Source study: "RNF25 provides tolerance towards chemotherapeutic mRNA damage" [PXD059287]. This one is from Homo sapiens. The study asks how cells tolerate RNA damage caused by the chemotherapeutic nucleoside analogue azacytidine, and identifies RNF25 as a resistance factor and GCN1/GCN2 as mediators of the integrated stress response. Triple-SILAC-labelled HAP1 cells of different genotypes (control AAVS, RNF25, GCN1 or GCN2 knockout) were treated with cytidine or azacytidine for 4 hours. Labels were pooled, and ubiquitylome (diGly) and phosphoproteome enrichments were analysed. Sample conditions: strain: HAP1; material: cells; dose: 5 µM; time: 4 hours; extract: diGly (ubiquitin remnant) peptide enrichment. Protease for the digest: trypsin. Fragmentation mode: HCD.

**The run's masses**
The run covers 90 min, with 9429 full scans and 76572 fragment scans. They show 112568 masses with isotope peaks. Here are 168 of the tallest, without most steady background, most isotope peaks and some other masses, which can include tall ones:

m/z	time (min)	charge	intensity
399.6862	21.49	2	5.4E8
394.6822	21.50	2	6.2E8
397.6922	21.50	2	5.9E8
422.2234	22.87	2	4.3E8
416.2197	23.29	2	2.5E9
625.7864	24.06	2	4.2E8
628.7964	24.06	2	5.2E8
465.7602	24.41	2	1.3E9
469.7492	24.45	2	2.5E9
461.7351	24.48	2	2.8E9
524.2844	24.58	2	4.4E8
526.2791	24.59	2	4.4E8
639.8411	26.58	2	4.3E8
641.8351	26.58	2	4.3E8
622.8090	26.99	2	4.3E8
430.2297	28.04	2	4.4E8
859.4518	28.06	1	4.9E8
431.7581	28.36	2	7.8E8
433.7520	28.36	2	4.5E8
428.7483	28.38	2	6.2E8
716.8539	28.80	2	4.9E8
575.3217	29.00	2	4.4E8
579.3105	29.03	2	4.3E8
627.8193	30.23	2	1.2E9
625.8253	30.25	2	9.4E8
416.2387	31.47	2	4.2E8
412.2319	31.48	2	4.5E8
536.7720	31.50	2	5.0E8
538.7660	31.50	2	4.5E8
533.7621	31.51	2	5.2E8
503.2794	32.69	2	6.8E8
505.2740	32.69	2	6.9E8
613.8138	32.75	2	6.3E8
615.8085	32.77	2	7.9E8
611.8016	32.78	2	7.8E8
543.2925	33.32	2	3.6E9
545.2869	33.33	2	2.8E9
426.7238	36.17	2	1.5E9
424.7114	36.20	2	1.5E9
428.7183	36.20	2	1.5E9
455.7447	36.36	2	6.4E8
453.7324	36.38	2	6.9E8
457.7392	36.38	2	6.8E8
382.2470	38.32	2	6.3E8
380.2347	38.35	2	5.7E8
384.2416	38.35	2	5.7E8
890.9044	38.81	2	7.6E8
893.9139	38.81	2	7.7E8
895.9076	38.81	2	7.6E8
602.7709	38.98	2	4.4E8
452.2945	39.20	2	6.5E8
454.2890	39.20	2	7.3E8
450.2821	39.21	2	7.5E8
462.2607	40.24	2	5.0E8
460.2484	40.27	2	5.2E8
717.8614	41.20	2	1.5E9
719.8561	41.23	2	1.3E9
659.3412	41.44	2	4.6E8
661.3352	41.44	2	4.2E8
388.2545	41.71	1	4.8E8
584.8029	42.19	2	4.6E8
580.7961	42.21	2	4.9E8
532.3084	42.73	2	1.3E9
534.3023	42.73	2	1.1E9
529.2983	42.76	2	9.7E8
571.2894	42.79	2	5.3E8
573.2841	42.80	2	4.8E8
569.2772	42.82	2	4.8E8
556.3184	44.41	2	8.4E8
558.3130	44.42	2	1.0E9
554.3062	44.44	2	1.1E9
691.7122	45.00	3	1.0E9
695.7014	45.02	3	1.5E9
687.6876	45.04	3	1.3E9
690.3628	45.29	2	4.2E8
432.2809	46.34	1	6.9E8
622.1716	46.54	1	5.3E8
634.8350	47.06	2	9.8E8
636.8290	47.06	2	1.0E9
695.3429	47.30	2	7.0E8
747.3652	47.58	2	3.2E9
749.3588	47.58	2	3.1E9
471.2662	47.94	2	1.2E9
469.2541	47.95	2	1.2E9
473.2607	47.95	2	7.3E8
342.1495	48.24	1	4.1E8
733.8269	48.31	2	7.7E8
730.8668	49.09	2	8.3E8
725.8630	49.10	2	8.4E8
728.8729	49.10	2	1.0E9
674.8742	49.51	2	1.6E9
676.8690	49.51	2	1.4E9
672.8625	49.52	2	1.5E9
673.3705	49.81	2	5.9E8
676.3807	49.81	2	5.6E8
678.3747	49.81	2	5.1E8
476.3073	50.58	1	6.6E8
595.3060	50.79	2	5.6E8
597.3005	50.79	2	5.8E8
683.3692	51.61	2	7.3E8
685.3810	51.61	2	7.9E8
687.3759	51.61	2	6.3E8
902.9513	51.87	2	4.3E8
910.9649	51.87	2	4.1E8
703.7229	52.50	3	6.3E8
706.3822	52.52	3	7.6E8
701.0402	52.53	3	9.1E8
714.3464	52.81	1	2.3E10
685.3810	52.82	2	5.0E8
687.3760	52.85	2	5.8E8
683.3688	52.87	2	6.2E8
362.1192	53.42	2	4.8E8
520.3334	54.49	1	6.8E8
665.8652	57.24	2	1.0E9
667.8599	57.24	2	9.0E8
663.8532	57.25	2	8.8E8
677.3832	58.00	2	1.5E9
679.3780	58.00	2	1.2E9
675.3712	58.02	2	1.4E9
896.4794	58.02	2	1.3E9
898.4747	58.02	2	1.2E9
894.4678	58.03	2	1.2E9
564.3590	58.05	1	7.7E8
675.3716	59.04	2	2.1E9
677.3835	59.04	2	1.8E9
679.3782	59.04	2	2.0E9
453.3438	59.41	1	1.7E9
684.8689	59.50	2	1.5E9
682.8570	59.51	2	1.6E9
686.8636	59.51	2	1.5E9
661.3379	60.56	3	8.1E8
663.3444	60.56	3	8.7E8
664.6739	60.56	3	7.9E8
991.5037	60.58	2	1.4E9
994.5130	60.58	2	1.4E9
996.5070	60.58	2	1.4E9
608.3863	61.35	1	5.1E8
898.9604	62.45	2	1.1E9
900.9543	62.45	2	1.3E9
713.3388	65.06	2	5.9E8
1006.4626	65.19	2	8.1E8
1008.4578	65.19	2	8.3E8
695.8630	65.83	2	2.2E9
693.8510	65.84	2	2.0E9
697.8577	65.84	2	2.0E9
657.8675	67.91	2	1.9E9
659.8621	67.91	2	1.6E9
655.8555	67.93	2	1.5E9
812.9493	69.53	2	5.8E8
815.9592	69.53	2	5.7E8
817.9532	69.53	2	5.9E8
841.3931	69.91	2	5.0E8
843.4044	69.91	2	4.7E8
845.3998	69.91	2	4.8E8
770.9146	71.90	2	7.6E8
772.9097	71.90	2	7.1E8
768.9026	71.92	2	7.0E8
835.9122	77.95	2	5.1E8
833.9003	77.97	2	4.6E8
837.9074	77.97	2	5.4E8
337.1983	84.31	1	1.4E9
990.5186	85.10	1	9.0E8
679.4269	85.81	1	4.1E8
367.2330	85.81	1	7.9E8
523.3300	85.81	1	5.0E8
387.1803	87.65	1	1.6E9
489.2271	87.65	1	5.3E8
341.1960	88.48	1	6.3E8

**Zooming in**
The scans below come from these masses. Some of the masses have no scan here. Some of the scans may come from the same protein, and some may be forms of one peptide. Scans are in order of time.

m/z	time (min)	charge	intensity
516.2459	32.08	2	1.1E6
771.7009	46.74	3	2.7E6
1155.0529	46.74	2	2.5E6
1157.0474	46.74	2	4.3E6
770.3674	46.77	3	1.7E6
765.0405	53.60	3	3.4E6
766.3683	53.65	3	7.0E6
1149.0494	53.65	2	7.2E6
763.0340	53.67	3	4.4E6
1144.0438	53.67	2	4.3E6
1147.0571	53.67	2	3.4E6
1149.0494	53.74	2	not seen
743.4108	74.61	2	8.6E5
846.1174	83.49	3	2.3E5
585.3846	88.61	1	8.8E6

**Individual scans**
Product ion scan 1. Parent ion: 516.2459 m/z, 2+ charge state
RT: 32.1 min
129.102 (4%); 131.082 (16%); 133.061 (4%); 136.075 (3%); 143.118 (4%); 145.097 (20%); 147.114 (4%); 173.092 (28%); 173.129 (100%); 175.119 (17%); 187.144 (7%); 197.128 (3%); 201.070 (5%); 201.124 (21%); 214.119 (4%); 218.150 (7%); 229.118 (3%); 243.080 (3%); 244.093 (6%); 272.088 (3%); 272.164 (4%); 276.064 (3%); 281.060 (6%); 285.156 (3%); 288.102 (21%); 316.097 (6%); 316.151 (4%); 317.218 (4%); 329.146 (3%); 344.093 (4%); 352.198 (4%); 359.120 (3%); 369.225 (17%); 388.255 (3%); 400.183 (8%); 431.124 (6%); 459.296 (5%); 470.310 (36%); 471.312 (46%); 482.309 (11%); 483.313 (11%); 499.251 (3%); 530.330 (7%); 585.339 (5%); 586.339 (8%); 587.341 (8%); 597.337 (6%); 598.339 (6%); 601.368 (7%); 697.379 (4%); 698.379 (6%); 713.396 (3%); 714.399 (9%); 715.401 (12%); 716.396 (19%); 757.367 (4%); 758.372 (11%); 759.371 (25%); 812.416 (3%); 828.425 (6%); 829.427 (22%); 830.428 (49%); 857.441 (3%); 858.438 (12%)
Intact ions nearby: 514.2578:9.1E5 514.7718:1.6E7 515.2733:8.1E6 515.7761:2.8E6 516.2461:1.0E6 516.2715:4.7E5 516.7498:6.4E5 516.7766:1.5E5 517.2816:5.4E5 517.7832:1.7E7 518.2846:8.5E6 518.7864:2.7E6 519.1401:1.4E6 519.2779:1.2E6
First choice: SC[+125.0477]DAAAAVAK 0.90
Fragment assignments:
a2: 288.102
y2-NH3: 201.124
y8: 716.396
y2: 218.150
y7: 601.368
y6: 530.330
y8-H2O: 698.379
b3: 431.124
b2: 316.097
y5: 459.296
y1: 147.114
y1-H2O: 129.102
y3: 317.218
y4: 388.255
Probably co-isolated: SLDQDPVVR, 2+, precursor 514.77. Ions: y1 175.119, b3 316.151, y4 470.310, y5 585.339, y6 713.396, y7 828.425

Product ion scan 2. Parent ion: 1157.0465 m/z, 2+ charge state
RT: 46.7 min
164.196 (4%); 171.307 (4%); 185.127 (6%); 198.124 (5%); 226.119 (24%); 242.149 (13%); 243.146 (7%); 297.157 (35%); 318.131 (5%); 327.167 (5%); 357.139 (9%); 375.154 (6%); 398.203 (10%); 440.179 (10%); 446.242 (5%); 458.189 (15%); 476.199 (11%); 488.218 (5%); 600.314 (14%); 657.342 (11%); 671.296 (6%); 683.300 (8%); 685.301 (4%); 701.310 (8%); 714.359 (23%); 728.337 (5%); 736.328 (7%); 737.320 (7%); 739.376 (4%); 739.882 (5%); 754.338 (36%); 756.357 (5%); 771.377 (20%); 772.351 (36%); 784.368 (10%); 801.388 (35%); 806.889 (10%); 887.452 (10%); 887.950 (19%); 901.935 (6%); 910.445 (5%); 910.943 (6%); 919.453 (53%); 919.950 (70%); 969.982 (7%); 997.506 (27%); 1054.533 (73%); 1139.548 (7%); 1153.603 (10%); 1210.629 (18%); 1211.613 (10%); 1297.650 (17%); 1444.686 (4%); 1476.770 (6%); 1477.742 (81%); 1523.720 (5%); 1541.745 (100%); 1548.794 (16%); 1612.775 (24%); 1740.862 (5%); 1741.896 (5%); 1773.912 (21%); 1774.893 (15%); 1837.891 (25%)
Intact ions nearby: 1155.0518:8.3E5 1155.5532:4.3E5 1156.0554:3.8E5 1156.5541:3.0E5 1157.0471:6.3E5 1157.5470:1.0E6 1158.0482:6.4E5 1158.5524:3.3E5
First choice: TGSETPQAPM(ox)SGVGPVSGGPGGFGR(+10) 0.99
Fragment assignments:
y17: 1541.745
y17-CH4SO: 1477.742
y12: 1054.533
y20^2+ 13C: 919.950
y20^2+: 919.453
b8: 772.351
b8-H2O: 754.338
y9: 801.388
internal-PQA: 297.157
y11: 997.506
y20: 1837.891
y18: 1612.775
internal-PQ: 226.119
y8: 714.359
y17^2+: 771.377
y20-CH4SO^2+ 13C: 887.950
y14: 1210.629
y15: 1297.650
b5-H2O: 458.189
y6: 600.314
y2: 242.149
y7: 657.342
b5: 476.199
internal-TPQA: 398.203
y20-CH4SO^2+: 887.452
y18^2+: 806.889
y9-NH3: 784.368
y13: 1153.603
b4-H2O: 357.139
b7: 701.310
b7-H2O: 683.300
y21^2+: 969.982
y20-NH3^2+: 910.943
b4: 375.154
y1: 185.127
internal-SET: 318.131
internal-TPQ: 327.167
internal-PQ-CO: 198.124
y17-H2O: 1523.720
internal-PM(ox)SGV: 488.218
y17-CH4SO^2+ 13C: 739.882
y20-H2O^2+: 910.445
y19: 1740.862
y4: 446.242
y16: 1444.686
y17-CH4SO^2+: 739.376

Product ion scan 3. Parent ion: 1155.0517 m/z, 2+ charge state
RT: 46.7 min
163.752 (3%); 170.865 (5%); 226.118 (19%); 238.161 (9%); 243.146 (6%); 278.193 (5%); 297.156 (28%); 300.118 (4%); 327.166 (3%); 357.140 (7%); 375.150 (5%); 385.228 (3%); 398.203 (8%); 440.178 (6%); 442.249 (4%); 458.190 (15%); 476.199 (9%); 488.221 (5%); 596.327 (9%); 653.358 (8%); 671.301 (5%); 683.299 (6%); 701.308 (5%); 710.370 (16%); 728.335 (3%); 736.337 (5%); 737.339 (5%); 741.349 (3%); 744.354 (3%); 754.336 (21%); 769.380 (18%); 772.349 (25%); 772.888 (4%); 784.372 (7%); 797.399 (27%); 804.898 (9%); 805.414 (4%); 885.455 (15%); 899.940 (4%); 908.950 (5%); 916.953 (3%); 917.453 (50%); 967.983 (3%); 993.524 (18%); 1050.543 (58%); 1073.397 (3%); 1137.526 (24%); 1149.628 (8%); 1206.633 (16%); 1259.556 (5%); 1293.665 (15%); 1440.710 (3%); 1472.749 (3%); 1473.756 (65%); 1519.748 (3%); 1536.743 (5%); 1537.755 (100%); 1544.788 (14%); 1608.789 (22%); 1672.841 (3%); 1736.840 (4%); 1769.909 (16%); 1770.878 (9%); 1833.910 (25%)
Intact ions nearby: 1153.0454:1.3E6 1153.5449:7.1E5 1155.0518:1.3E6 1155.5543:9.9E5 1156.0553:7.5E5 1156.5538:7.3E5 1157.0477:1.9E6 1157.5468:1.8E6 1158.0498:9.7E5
Compared with scan 2, this peptide measures about 3.99 Da lighter. Recurring here: scan 2's b4, b5, b7 and b8. Shifted by that mass: scan 2's y2 to 238.161, y4 to 442.249, y6 to 596.327, y8 to 710.370, y9 to 797.399.
First choice: TGSETPQAPM(ox)SGVGPVSGGPGGFGR(+6) 0.99
Fragment assignments:
y17: 1537.755
y17-CH4SO: 1473.756
y12: 1050.543
y20^2+: 917.453
internal-PQA: 297.156
y9: 797.399
y20: 1833.910
b8: 772.349
y18: 1608.789
b8-H2O: 754.336
internal-PQ: 226.118
y17^2+: 769.380
y11: 993.524
y20-CH4SO: 1769.909
y14: 1206.633
y8: 710.370
b5-H2O: 458.190
y20-CH4SO^2+: 885.455
y15: 1293.665
y18-CH4SO: 1544.788
b5: 476.199
y18^2+: 804.898
y2: 238.161
y6: 596.327
internal-TPQA: 398.203
y13: 1149.628
b4-H2O: 357.140
b7-H2O: 683.299
y20-NH3^2+: 908.950
b7: 701.308
internal-PM(ox)SGV: 488.221
b13: 1259.556
b4: 375.150
y4: 442.249
y19: 1736.840
y21^2+: 967.983
y19-CH4SO: 1672.841
internal-TPQ: 327.166
a8: 744.354
y16: 1440.710
y17-H2O: 1519.748
y3: 385.228

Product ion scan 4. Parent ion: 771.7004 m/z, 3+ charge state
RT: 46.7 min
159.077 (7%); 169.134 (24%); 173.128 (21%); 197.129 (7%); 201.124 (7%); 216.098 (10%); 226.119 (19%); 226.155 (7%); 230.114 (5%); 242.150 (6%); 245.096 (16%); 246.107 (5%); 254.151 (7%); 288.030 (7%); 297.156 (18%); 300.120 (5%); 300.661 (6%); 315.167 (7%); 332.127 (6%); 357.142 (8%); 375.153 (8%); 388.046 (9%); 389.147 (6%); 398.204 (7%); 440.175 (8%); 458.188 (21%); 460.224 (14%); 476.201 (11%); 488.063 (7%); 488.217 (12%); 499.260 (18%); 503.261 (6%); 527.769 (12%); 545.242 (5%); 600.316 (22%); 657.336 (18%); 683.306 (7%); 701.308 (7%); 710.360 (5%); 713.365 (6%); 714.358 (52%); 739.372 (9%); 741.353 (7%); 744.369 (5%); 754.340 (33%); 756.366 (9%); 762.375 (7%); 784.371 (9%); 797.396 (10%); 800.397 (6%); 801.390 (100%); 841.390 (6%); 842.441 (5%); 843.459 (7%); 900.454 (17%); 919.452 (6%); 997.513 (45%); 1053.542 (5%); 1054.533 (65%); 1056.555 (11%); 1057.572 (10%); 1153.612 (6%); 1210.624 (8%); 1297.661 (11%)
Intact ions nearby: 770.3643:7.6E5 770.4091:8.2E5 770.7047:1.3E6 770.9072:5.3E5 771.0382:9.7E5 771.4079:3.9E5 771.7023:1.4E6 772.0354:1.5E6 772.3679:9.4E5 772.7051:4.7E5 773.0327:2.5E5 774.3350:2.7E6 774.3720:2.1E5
The same neutral mass as scan 2, in a different charge state and at about the same time. Recurring here: scan 2's y8, y9, y11, y12, y13, y14, y15 and y20^2+.
First choice: TGSETPQAPM(ox)SGVGPVSGGPGGFGR(+10) 0.99
Fragment assignments:
y9: 801.390
y12: 1054.533
y8: 714.358
y11: 997.513
b8-H2O: 754.340
internal-PV-CO: 169.134
y6: 600.316
b5-H2O: 458.188
internal-PQ: 226.119
y7: 657.336
y11^2+: 499.260
internal-PQA: 297.156
y10: 900.454
internal-PM(ox): 245.096
internal-PM(ox)SGV: 488.217
y12^2+: 527.769
b5: 476.201
y15: 1297.661
y9-NH3: 784.371
b4-H2O: 357.142
b4: 375.153
y14: 1210.624
y17-H2O^2+: 762.375
internal-VGP: 254.151
b2: 159.077
internal-PV: 197.129
b7-H2O: 683.306
b7: 701.308
internal-TPQA: 398.204
y13: 1153.612
y6^2+: 300.661
y5: 503.261
y20^2+: 919.452
internal-PM(ox)S: 332.127
y2: 242.150
internal-PM(ox)SG: 389.147
b3: 246.107
internal-PM(ox)SGVG: 545.242

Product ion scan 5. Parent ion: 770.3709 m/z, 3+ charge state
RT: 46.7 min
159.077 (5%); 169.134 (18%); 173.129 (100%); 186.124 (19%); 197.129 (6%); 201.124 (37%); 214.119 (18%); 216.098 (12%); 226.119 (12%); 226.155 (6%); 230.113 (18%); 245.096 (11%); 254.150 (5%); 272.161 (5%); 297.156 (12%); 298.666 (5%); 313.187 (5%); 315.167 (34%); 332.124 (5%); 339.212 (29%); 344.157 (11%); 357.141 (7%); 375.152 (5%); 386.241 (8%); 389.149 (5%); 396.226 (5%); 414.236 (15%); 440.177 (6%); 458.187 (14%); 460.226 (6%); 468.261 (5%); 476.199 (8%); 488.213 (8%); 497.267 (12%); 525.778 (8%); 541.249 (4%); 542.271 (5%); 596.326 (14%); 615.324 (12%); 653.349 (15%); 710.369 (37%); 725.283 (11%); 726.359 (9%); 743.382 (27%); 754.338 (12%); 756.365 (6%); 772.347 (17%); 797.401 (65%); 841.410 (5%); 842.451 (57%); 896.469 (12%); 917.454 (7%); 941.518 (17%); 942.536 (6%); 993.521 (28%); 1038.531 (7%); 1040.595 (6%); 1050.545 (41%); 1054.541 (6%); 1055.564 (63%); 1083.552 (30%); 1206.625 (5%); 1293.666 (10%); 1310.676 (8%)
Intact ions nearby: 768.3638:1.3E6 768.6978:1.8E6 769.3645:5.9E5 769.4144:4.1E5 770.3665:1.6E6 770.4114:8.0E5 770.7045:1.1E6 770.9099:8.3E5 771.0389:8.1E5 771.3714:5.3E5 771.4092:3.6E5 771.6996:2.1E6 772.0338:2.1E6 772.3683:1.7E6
Same neutral mass as scan 3, in a different charge state and at about the same time. Shared peaks include scan 3's y6, y8, y9, y11, y12, y14, y15 and y20^2+.
First choice: TGSETPQAPM(ox)SGVGPVSGGPGGFGR(+6) 0.98
Fragment assignments:
y9: 797.401
y12: 1050.545
y8: 710.369
y11: 993.521
internal-GVG: 214.119
b8: 772.347
y7: 653.349
b5-H2O: 458.187
y6: 596.326
y10: 896.469
internal-PQA: 297.156
y11^2+: 497.267
b8-H2O: 754.338
y15: 1293.666
b5: 476.199
y12^2+: 525.778
y20^2+: 917.454
b4-H2O: 357.141
y6^2+: 298.666
internal-VGP: 254.150
b4: 375.152
y14: 1206.625
b2: 159.077
internal-PM(ox)SG: 389.149
internal-PQAPM(ox): 541.249

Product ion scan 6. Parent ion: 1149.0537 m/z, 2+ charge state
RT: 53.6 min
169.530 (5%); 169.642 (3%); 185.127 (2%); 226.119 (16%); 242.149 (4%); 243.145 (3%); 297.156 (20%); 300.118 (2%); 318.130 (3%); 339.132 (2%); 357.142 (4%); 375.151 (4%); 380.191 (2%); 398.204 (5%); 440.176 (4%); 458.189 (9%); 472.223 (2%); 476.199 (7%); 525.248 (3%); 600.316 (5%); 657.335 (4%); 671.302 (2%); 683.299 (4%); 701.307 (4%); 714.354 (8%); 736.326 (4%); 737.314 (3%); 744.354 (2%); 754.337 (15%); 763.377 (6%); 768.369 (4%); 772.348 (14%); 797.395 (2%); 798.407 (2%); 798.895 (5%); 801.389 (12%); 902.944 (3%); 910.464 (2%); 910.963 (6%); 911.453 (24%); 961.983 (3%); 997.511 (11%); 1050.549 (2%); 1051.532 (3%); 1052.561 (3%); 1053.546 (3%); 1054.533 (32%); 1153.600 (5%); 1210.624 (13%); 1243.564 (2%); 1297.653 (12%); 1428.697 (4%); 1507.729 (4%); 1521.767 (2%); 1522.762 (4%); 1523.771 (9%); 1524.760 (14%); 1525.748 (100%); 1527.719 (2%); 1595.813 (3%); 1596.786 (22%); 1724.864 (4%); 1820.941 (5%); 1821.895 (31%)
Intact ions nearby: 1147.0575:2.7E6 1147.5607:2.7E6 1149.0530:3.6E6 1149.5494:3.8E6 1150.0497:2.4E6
Compared with scan 2, this peptide measures about 15.99 Da lighter. Recurring here: that scan's y7, y8, y9, y11, y12, y13, y14 and y15. Shifted by that mass, divided by the ion's charge: that scan's y16 to 1428.697, y17 to 1525.748, y17^2+ to 763.377, y18 to 1596.786, y18^2+ to 798.895.
First choice: TGSETPQAPMSGVGPVSGGPGGFGR(+10) 0.99
Fragment assignments:
y17: 1525.748
y12: 1054.533
y20: 1821.895
y20^2+: 911.453
y18: 1596.786
internal-PQA: 297.156
internal-PQ: 226.119
b8-H2O: 754.337
b8: 772.348
y14: 1210.624
y9: 801.389
y15: 1297.653
y11: 997.511
b5-H2O: 458.189
y8: 714.354
b5: 476.199
y17^2+: 763.377
y13: 1153.600
y18^2+: 798.895
y6: 600.316
internal-TPQA: 398.204
y7: 657.335
b7-H2O: 683.299
b4-H2O: 357.142
y2: 242.149
y17-H2O: 1507.729
b4: 375.151
b7: 701.307
y16: 1428.697
y21^2+: 961.983
y20-NH3^2+: 902.944
internal-PQAPM: 525.248
internal-SET: 318.130
b13: 1243.564
y1: 185.127
internal-SET-H2O: 300.118
internal-PMSGV: 472.223
a8: 744.354

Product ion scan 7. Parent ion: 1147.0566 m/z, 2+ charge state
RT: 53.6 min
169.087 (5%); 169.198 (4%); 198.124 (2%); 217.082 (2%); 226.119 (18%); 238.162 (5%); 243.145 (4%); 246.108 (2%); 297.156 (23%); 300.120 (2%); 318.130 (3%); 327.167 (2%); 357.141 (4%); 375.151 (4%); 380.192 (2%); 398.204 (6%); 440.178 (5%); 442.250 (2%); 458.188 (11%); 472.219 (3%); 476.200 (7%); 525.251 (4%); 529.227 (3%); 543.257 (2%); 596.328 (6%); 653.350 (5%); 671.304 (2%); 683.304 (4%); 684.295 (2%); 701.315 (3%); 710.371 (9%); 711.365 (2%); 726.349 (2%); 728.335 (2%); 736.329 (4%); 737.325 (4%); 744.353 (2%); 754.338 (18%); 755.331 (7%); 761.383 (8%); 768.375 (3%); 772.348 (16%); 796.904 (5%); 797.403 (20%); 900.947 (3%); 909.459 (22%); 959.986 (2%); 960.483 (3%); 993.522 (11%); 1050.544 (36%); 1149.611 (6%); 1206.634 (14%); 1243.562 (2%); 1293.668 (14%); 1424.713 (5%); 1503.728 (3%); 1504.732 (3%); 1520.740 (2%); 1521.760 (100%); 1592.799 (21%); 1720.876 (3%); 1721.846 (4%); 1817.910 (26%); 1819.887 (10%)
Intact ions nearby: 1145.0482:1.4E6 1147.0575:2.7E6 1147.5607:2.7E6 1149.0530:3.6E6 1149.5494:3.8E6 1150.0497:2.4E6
Relative to scan 3, this peptide measures about 15.99 Da lighter. Recurring here: scan 3's y6, y8, y9, y11, y12, y13, y14 and y15. Shifted by that mass, divided by the ion's charge: that scan's b13 to 1243.562, y16 to 1424.713, y17 to 1521.760, y17^2+ to 761.383, y18 to 1592.799.
First choice: TGSETPQAPMSGVGPVSGGPGGFGR(+6) 0.99
Fragment assignments:
y17: 1521.760
y12: 1050.544
y20: 1817.910
internal-PQA: 297.156
y20^2+: 909.459
y18: 1592.799
y9: 797.403
internal-PQ: 226.119
b8-H2O: 754.338
b8: 772.348
y14: 1206.634
y15: 1293.668
y11: 993.522
b5-H2O: 458.188
y8: 710.371
y17^2+: 761.383
b8-NH3: 755.331
b5: 476.200
y6: 596.328
internal-TPQA: 398.204
y13: 1149.611
y7: 653.350
y18^2+: 796.904
y16: 1424.713
y2: 238.162
b7-H2O: 683.304
b4-H2O: 357.141
b4: 375.151
internal-PQAPM: 525.251
y17-NH3: 1504.732
b7: 701.315
y21^2+ 13C: 960.483
y20-NH3^2+: 900.947
internal-SET: 318.130
y19: 1720.876
internal-SET-H2O: 300.120
b3: 246.108
y4: 442.250
internal-PQ-CO: 198.124
y21^2+: 959.986
a8: 744.353
b13: 1243.562
internal-TPQ: 327.167
internal-SE: 217.082

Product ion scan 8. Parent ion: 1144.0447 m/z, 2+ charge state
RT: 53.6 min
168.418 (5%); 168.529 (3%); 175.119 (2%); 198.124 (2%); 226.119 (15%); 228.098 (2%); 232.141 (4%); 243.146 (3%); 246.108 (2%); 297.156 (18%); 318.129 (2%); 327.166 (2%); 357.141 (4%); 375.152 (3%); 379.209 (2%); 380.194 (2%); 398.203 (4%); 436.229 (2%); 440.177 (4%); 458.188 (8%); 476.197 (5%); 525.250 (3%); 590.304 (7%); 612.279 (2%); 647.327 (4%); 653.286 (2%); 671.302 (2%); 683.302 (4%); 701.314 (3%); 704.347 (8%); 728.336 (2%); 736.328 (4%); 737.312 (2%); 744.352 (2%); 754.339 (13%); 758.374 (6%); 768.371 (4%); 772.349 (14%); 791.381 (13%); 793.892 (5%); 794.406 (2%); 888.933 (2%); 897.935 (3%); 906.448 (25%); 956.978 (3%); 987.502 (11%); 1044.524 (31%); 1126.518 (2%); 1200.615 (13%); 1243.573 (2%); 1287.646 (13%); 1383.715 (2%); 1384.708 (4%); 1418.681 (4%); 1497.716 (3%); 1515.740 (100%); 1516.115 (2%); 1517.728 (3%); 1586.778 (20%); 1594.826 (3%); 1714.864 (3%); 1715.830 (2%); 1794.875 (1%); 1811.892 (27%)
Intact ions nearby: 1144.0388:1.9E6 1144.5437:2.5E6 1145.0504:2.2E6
Compared with scan 7, this peptide measures about 6.02 Da lighter. The peaks in common include scan 7's b3, b4, b5, b7, b8 and b13. Shifted by that mass: scan 7's y2 to 232.141, y4 to 436.229, y6 to 590.304, y7 to 647.327, y8 to 704.347.
First choice: TGSETPQAPMSGVGPVSGGPGGFGR 0.99
Fragment assignments:
y17: 1515.740
y12: 1044.524
y20: 1811.892
y20^2+: 906.448
y18: 1586.778
internal-PQA: 297.156
internal-PQ: 226.119
b8: 772.349
b8-H2O: 754.339
y15: 1287.646
y14: 1200.615
y9: 791.381
y11: 987.502
b5-H2O: 458.188
y8: 704.347
y6: 590.304
y17^2+: 758.374
b5: 476.197
y18^2+: 793.892
internal-TPQA: 398.203
y16: 1418.681
y2: 232.141
y7: 647.327
b7-H2O: 683.302
b4-H2O: 357.141
b4: 375.152
y17-H2O: 1497.716
b7: 701.314
internal-PQAPM: 525.250
y21^2+: 956.978
y20-NH3^2+: 897.935
internal-SET: 318.129
a8: 744.352
internal-TPQ: 327.166
internal-PQ-CO: 198.124
b3: 246.108
internal-PQAPMS: 612.279
b13: 1243.573
b3-H2O: 228.098
y1: 175.119
y4: 436.229
y3: 379.209
y20-NH3: 1794.875

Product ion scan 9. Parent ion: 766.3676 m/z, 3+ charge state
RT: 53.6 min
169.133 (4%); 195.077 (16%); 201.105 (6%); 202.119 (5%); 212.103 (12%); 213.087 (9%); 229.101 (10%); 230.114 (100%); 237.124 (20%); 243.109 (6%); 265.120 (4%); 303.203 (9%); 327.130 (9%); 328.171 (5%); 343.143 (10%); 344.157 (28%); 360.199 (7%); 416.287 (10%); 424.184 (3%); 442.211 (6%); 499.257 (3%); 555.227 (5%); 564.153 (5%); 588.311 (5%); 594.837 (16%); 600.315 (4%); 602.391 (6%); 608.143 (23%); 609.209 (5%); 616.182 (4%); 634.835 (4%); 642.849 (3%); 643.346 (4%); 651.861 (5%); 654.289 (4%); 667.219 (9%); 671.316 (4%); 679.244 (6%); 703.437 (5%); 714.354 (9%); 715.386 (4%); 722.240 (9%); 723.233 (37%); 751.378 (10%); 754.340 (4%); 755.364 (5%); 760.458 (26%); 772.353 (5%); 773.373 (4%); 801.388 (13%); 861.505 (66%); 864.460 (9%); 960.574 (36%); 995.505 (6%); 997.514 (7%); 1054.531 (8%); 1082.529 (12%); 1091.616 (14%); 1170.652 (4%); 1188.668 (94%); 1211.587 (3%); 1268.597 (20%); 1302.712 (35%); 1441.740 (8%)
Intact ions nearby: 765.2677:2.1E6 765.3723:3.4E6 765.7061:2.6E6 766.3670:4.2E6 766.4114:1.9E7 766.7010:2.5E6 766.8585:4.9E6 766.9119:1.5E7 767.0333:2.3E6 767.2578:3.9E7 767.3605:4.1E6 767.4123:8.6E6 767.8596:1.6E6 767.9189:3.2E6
Same neutral mass as scan 6, at another charge and at about the same time. Shared peaks include that scan's b8, y6, y8, y9, y11 and y12.
First choice: TGSETPQAPMSGVGPVSGGPGGFGR(+10) 0.75
Fragment assignments:
y9: 801.388
y8: 714.354
y12: 1054.531
y11: 997.514
y10-NH3^2+: 442.211
b8: 772.353
y6: 600.315
b8-H2O: 754.340
y11^2+: 499.257

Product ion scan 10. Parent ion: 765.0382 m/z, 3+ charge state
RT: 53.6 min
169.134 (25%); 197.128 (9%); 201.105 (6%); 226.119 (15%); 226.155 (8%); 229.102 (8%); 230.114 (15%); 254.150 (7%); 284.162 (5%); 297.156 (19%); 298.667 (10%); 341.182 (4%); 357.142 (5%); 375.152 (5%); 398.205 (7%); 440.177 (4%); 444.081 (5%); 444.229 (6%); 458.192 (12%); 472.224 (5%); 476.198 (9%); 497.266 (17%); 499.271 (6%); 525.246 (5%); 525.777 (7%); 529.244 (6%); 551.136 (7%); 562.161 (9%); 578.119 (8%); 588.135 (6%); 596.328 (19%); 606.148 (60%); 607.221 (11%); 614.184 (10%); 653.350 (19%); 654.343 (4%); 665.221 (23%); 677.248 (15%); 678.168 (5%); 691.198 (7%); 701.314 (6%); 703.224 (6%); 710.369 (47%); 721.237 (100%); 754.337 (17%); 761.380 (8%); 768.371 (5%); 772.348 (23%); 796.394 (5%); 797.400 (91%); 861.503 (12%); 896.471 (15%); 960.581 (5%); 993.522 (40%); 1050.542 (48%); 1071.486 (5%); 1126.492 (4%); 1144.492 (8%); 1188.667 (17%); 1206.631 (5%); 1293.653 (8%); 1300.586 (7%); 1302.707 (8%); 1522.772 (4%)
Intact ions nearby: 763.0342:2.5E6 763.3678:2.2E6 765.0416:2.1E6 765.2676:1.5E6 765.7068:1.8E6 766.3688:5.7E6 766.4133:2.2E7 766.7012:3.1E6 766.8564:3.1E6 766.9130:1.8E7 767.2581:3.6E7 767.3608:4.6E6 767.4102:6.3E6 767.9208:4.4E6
The same neutral mass as scan 7, at another charge and at about the same time. Recurring here: scan 7's y7, y8, y9, y11, y12, y14, y15 and y17^2+.
First choice: TGSETPQAPMSGVGPVSGGPGGFGR(+6) 0.99
Fragment assignments:
y9: 797.400
y12: 1050.542
y8: 710.369
y11: 993.522
internal-PV-CO: 169.134
b8: 772.348
y6: 596.328
y7: 653.350
internal-PQA: 297.156
b8-H2O: 754.337
y11^2+: 497.266
internal-PQ: 226.119
y10: 896.471
b5-H2O: 458.192
y6^2+: 298.667
b5: 476.198
internal-PV: 197.128
b12: 1144.492
internal-PM: 229.102
y17^2+: 761.380
y15: 1293.653
b14: 1300.586
internal-TPQA: 398.205
internal-VGP: 254.150
y12^2+: 525.777
internal-PMSGVG: 529.244
internal-PM-CO: 201.105
y5: 499.271
b7: 701.314
y14: 1206.631
internal-PMSGV: 472.224
b4-H2O: 357.142
b4: 375.152
internal-PVS: 284.162
internal-PQAPM: 525.246
internal-GPVS: 341.182
b12-H2O: 1126.492

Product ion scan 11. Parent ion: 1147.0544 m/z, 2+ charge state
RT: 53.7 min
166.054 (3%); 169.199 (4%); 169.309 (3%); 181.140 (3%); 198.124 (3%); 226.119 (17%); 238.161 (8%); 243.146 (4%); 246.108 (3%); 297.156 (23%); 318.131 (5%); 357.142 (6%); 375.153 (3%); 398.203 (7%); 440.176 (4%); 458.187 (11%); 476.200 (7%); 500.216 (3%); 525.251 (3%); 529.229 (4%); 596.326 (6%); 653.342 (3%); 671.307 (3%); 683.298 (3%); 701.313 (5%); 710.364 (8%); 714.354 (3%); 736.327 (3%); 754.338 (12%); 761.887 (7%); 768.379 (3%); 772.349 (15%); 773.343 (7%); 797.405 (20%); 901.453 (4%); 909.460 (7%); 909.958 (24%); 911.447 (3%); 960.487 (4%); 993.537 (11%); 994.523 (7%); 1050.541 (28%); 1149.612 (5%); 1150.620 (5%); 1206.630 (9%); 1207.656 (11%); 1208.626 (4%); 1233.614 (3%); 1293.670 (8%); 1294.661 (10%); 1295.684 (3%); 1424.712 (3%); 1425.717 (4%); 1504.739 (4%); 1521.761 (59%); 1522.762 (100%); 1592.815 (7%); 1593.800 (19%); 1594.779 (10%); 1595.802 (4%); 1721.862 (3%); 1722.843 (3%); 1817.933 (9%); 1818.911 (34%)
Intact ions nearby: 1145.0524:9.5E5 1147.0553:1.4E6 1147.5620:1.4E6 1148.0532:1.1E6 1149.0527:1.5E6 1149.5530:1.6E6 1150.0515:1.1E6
Same neutral mass as scan 10, in a different charge state and at about the same time. The peaks in common include scan 10's y6, y7, y8, y9, y11, y12, y14 and y15.
First choice: TGSETPQAPMSGVGPVSGGPGGFGR(+6) 0.99
Fragment assignments:
y17 13C: 1522.762
y17: 1521.761
y12: 1050.541
internal-PQA: 297.156
y9: 797.405
internal-PQ: 226.119
b8: 772.349
b8-H2O: 754.338
y11: 993.537
b5-H2O: 458.187
y14: 1206.630
y20: 1817.933
y8: 710.364
y2: 238.161
y15: 1293.670
y20^2+: 909.460
internal-TPQA: 398.203
b5: 476.200
y18: 1592.815
b4-H2O: 357.142
y6: 596.326
y13 13C: 1150.620
internal-SET: 318.131
b7: 701.313
y13: 1149.612
y16 13C: 1425.717
y17-NH3: 1504.739
y7: 653.342
internal-PQAPM: 525.251
b4: 375.153
y16: 1424.712
internal-PQ-CO: 198.124
b7-H2O: 683.298
y1: 181.140
b3: 246.108

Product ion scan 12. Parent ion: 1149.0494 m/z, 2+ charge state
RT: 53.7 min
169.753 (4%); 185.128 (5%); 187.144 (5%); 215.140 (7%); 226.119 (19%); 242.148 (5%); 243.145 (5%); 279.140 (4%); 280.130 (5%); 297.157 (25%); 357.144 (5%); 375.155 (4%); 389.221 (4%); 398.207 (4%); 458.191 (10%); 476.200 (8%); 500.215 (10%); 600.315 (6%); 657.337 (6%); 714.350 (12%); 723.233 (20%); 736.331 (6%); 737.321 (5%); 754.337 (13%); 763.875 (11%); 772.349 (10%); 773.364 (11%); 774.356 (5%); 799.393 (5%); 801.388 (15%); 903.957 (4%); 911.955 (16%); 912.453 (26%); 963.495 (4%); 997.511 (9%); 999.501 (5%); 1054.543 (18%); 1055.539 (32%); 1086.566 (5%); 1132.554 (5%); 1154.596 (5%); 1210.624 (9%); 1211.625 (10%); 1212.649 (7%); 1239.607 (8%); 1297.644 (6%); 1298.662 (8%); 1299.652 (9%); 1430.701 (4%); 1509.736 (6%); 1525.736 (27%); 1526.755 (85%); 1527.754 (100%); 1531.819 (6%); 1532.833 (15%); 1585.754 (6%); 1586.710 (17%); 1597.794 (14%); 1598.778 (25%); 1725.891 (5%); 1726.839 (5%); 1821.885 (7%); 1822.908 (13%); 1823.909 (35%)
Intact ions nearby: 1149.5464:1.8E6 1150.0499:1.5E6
Same precursor as scan 6 and at about the same time. Recurring here: scan 6's y8, y9, y11, y12, y14, y15, y17 and y20.
First choice: TGSETPQAPMSGVGPVSGGPGGFGR(+10) 0.99
Fragment assignments:
y17: 1525.736
internal-PQA: 297.157
y12: 1054.543
y9: 801.388
b8-H2O: 754.337
y8: 714.350
y14 13C: 1211.625
b5-H2O: 458.191
b8: 772.349
y14: 1210.624
y11: 997.511
b5: 476.200
y20: 1821.885
y7: 657.337
y15: 1297.644
y6: 600.315
y2: 242.148
y1: 185.128
b4-H2O: 357.144
b4: 375.155
internal-TPQA: 398.207
y3: 389.221

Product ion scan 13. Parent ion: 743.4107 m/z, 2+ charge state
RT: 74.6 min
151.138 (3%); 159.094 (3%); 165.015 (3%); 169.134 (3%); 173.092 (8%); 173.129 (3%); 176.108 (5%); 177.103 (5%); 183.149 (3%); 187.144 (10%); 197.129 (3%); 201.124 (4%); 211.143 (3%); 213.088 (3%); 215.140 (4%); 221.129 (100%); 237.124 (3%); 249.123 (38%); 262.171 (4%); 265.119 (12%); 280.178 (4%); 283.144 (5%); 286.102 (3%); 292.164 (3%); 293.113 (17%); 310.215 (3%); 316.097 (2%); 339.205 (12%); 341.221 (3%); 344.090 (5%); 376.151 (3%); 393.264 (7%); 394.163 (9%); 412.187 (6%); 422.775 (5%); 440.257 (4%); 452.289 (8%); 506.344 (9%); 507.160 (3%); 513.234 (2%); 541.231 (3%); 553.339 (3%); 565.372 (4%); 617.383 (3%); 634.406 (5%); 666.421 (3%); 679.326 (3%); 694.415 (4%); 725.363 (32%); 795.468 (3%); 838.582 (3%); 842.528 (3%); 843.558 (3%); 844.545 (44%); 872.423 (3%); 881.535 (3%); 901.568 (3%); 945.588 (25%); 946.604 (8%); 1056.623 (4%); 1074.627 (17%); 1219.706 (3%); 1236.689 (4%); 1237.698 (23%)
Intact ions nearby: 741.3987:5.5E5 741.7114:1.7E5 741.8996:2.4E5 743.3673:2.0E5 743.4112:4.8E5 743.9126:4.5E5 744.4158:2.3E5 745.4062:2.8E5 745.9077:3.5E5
First choice: TFYETPLQLLEK(+4) 0.99
Fragment assignments:
a2: 221.129
y7: 844.545
b2: 249.123
y8: 945.588
y10: 1237.698
internal-YE: 293.113
y9: 1074.627
internal-PLQ: 339.205
internal-YE-CO: 265.119
y4: 506.344
internal-YET: 394.163
internal-PLQL: 452.289
y3: 393.264
b3: 412.187
y7^2+: 422.775
y5: 634.406
internal-PLQLL: 565.372
y9-H2O: 1056.623
y2: 280.178
internal-PLQLLE: 694.415
y2-H2O: 262.171
y5-NH3: 617.383
internal-PL-CO: 183.149
y1: 151.138
internal-PL: 211.143
b4: 541.231
internal-YET-H2O: 376.151
a4: 513.234

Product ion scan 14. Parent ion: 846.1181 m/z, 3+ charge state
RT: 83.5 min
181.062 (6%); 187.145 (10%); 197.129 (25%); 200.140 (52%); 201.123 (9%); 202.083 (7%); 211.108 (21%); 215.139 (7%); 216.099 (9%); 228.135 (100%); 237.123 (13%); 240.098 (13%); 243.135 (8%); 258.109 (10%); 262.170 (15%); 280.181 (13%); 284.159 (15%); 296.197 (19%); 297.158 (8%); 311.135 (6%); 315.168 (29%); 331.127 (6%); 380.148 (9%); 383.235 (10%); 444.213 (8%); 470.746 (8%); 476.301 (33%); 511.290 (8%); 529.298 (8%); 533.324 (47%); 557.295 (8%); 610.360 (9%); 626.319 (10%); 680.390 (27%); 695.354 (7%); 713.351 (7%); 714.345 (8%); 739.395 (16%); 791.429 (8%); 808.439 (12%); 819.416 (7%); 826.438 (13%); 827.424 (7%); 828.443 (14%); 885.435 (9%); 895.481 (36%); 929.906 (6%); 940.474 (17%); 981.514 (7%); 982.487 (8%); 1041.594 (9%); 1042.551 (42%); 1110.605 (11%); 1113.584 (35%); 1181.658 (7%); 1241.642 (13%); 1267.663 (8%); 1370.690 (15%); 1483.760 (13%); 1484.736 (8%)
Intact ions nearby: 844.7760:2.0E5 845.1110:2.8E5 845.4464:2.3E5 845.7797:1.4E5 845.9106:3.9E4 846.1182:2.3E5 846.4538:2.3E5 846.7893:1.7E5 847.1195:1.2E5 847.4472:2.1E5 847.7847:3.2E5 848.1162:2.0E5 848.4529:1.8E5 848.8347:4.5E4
First choice: NLSPVVSNELLEQAFSQFGPVEK(+4) 0.99
Fragment assignments:
b2: 228.135
a2: 200.140
y5: 533.324
y9: 1042.551
y8: 895.481
y10: 1113.584
y4: 476.301
b3: 315.168
y6: 680.390
internal-PV: 197.129
b2-NH3: 211.108
internal-PVV: 296.197
b9: 940.474
y12: 1370.690
internal-SPV: 284.159
y2-H2O: 262.170
y2: 280.181
y11: 1241.642
y13: 1483.760
internal-EQ-H2O: 240.098
y7: 808.439
internal-EQ: 258.109
internal-PVVSNE: 626.319
internal-LS: 201.123
b6: 610.360
internal-SQ: 216.099
y10^2+: 557.295
b3-H2O: 297.158
internal-EL: 243.135
b5: 511.290
y7-NH3: 791.429
internal-SN: 202.083
internal-EL-CO: 215.139
internal-SNE: 331.127

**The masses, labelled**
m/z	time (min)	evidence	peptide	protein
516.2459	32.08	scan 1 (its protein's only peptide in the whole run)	SC[+125.0477]DAAAAVAK	CACUL1 (rests on one peptide)
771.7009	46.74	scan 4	TGSETPQAPM(ox)SGVGPVSGGPGGFGR(+10)	PSPC1
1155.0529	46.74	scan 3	TGSETPQAPM(ox)SGVGPVSGGPGGFGR(+6)	PSPC1
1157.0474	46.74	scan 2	TGSETPQAPM(ox)SGVGPVSGGPGGFGR(+10)	PSPC1
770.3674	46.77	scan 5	TGSETPQAPM(ox)SGVGPVSGGPGGFGR(+6)	PSPC1
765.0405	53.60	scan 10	TGSETPQAPMSGVGPVSGGPGGFGR(+6)	PSPC1
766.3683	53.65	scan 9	TGSETPQAPMSGVGPVSGGPGGFGR(+10) (uncertain)	PSPC1, if the peptide is right
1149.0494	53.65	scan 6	TGSETPQAPMSGVGPVSGGPGGFGR(+10)	PSPC1
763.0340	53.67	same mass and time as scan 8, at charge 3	TGSETPQAPMSGVGPVSGGPGGFGR	PSPC1
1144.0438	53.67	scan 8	TGSETPQAPMSGVGPVSGGPGGFGR	PSPC1
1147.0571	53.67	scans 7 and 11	TGSETPQAPMSGVGPVSGGPGGFGR(+6)	PSPC1
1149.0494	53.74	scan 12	TGSETPQAPMSGVGPVSGGPGGFGR(+10)	PSPC1
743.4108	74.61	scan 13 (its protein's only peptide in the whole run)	TFYETPLQLLEK(+4)	CSF1 (rests on one peptide)
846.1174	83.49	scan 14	NLSPVVSNELLEQAFSQFGPVEK(+4)	PSPC1
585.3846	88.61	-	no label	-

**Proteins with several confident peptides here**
- Scans 2, 3, 4, 5, 6, 7, 8, 10, 11, 12 and 14: 2 peptides of Paraspeckle component 1 (PSPC1, Q8WXF1). These scans cover residues 162-184 and 483-507 of its 523 residues. Scan 9 may belong here too.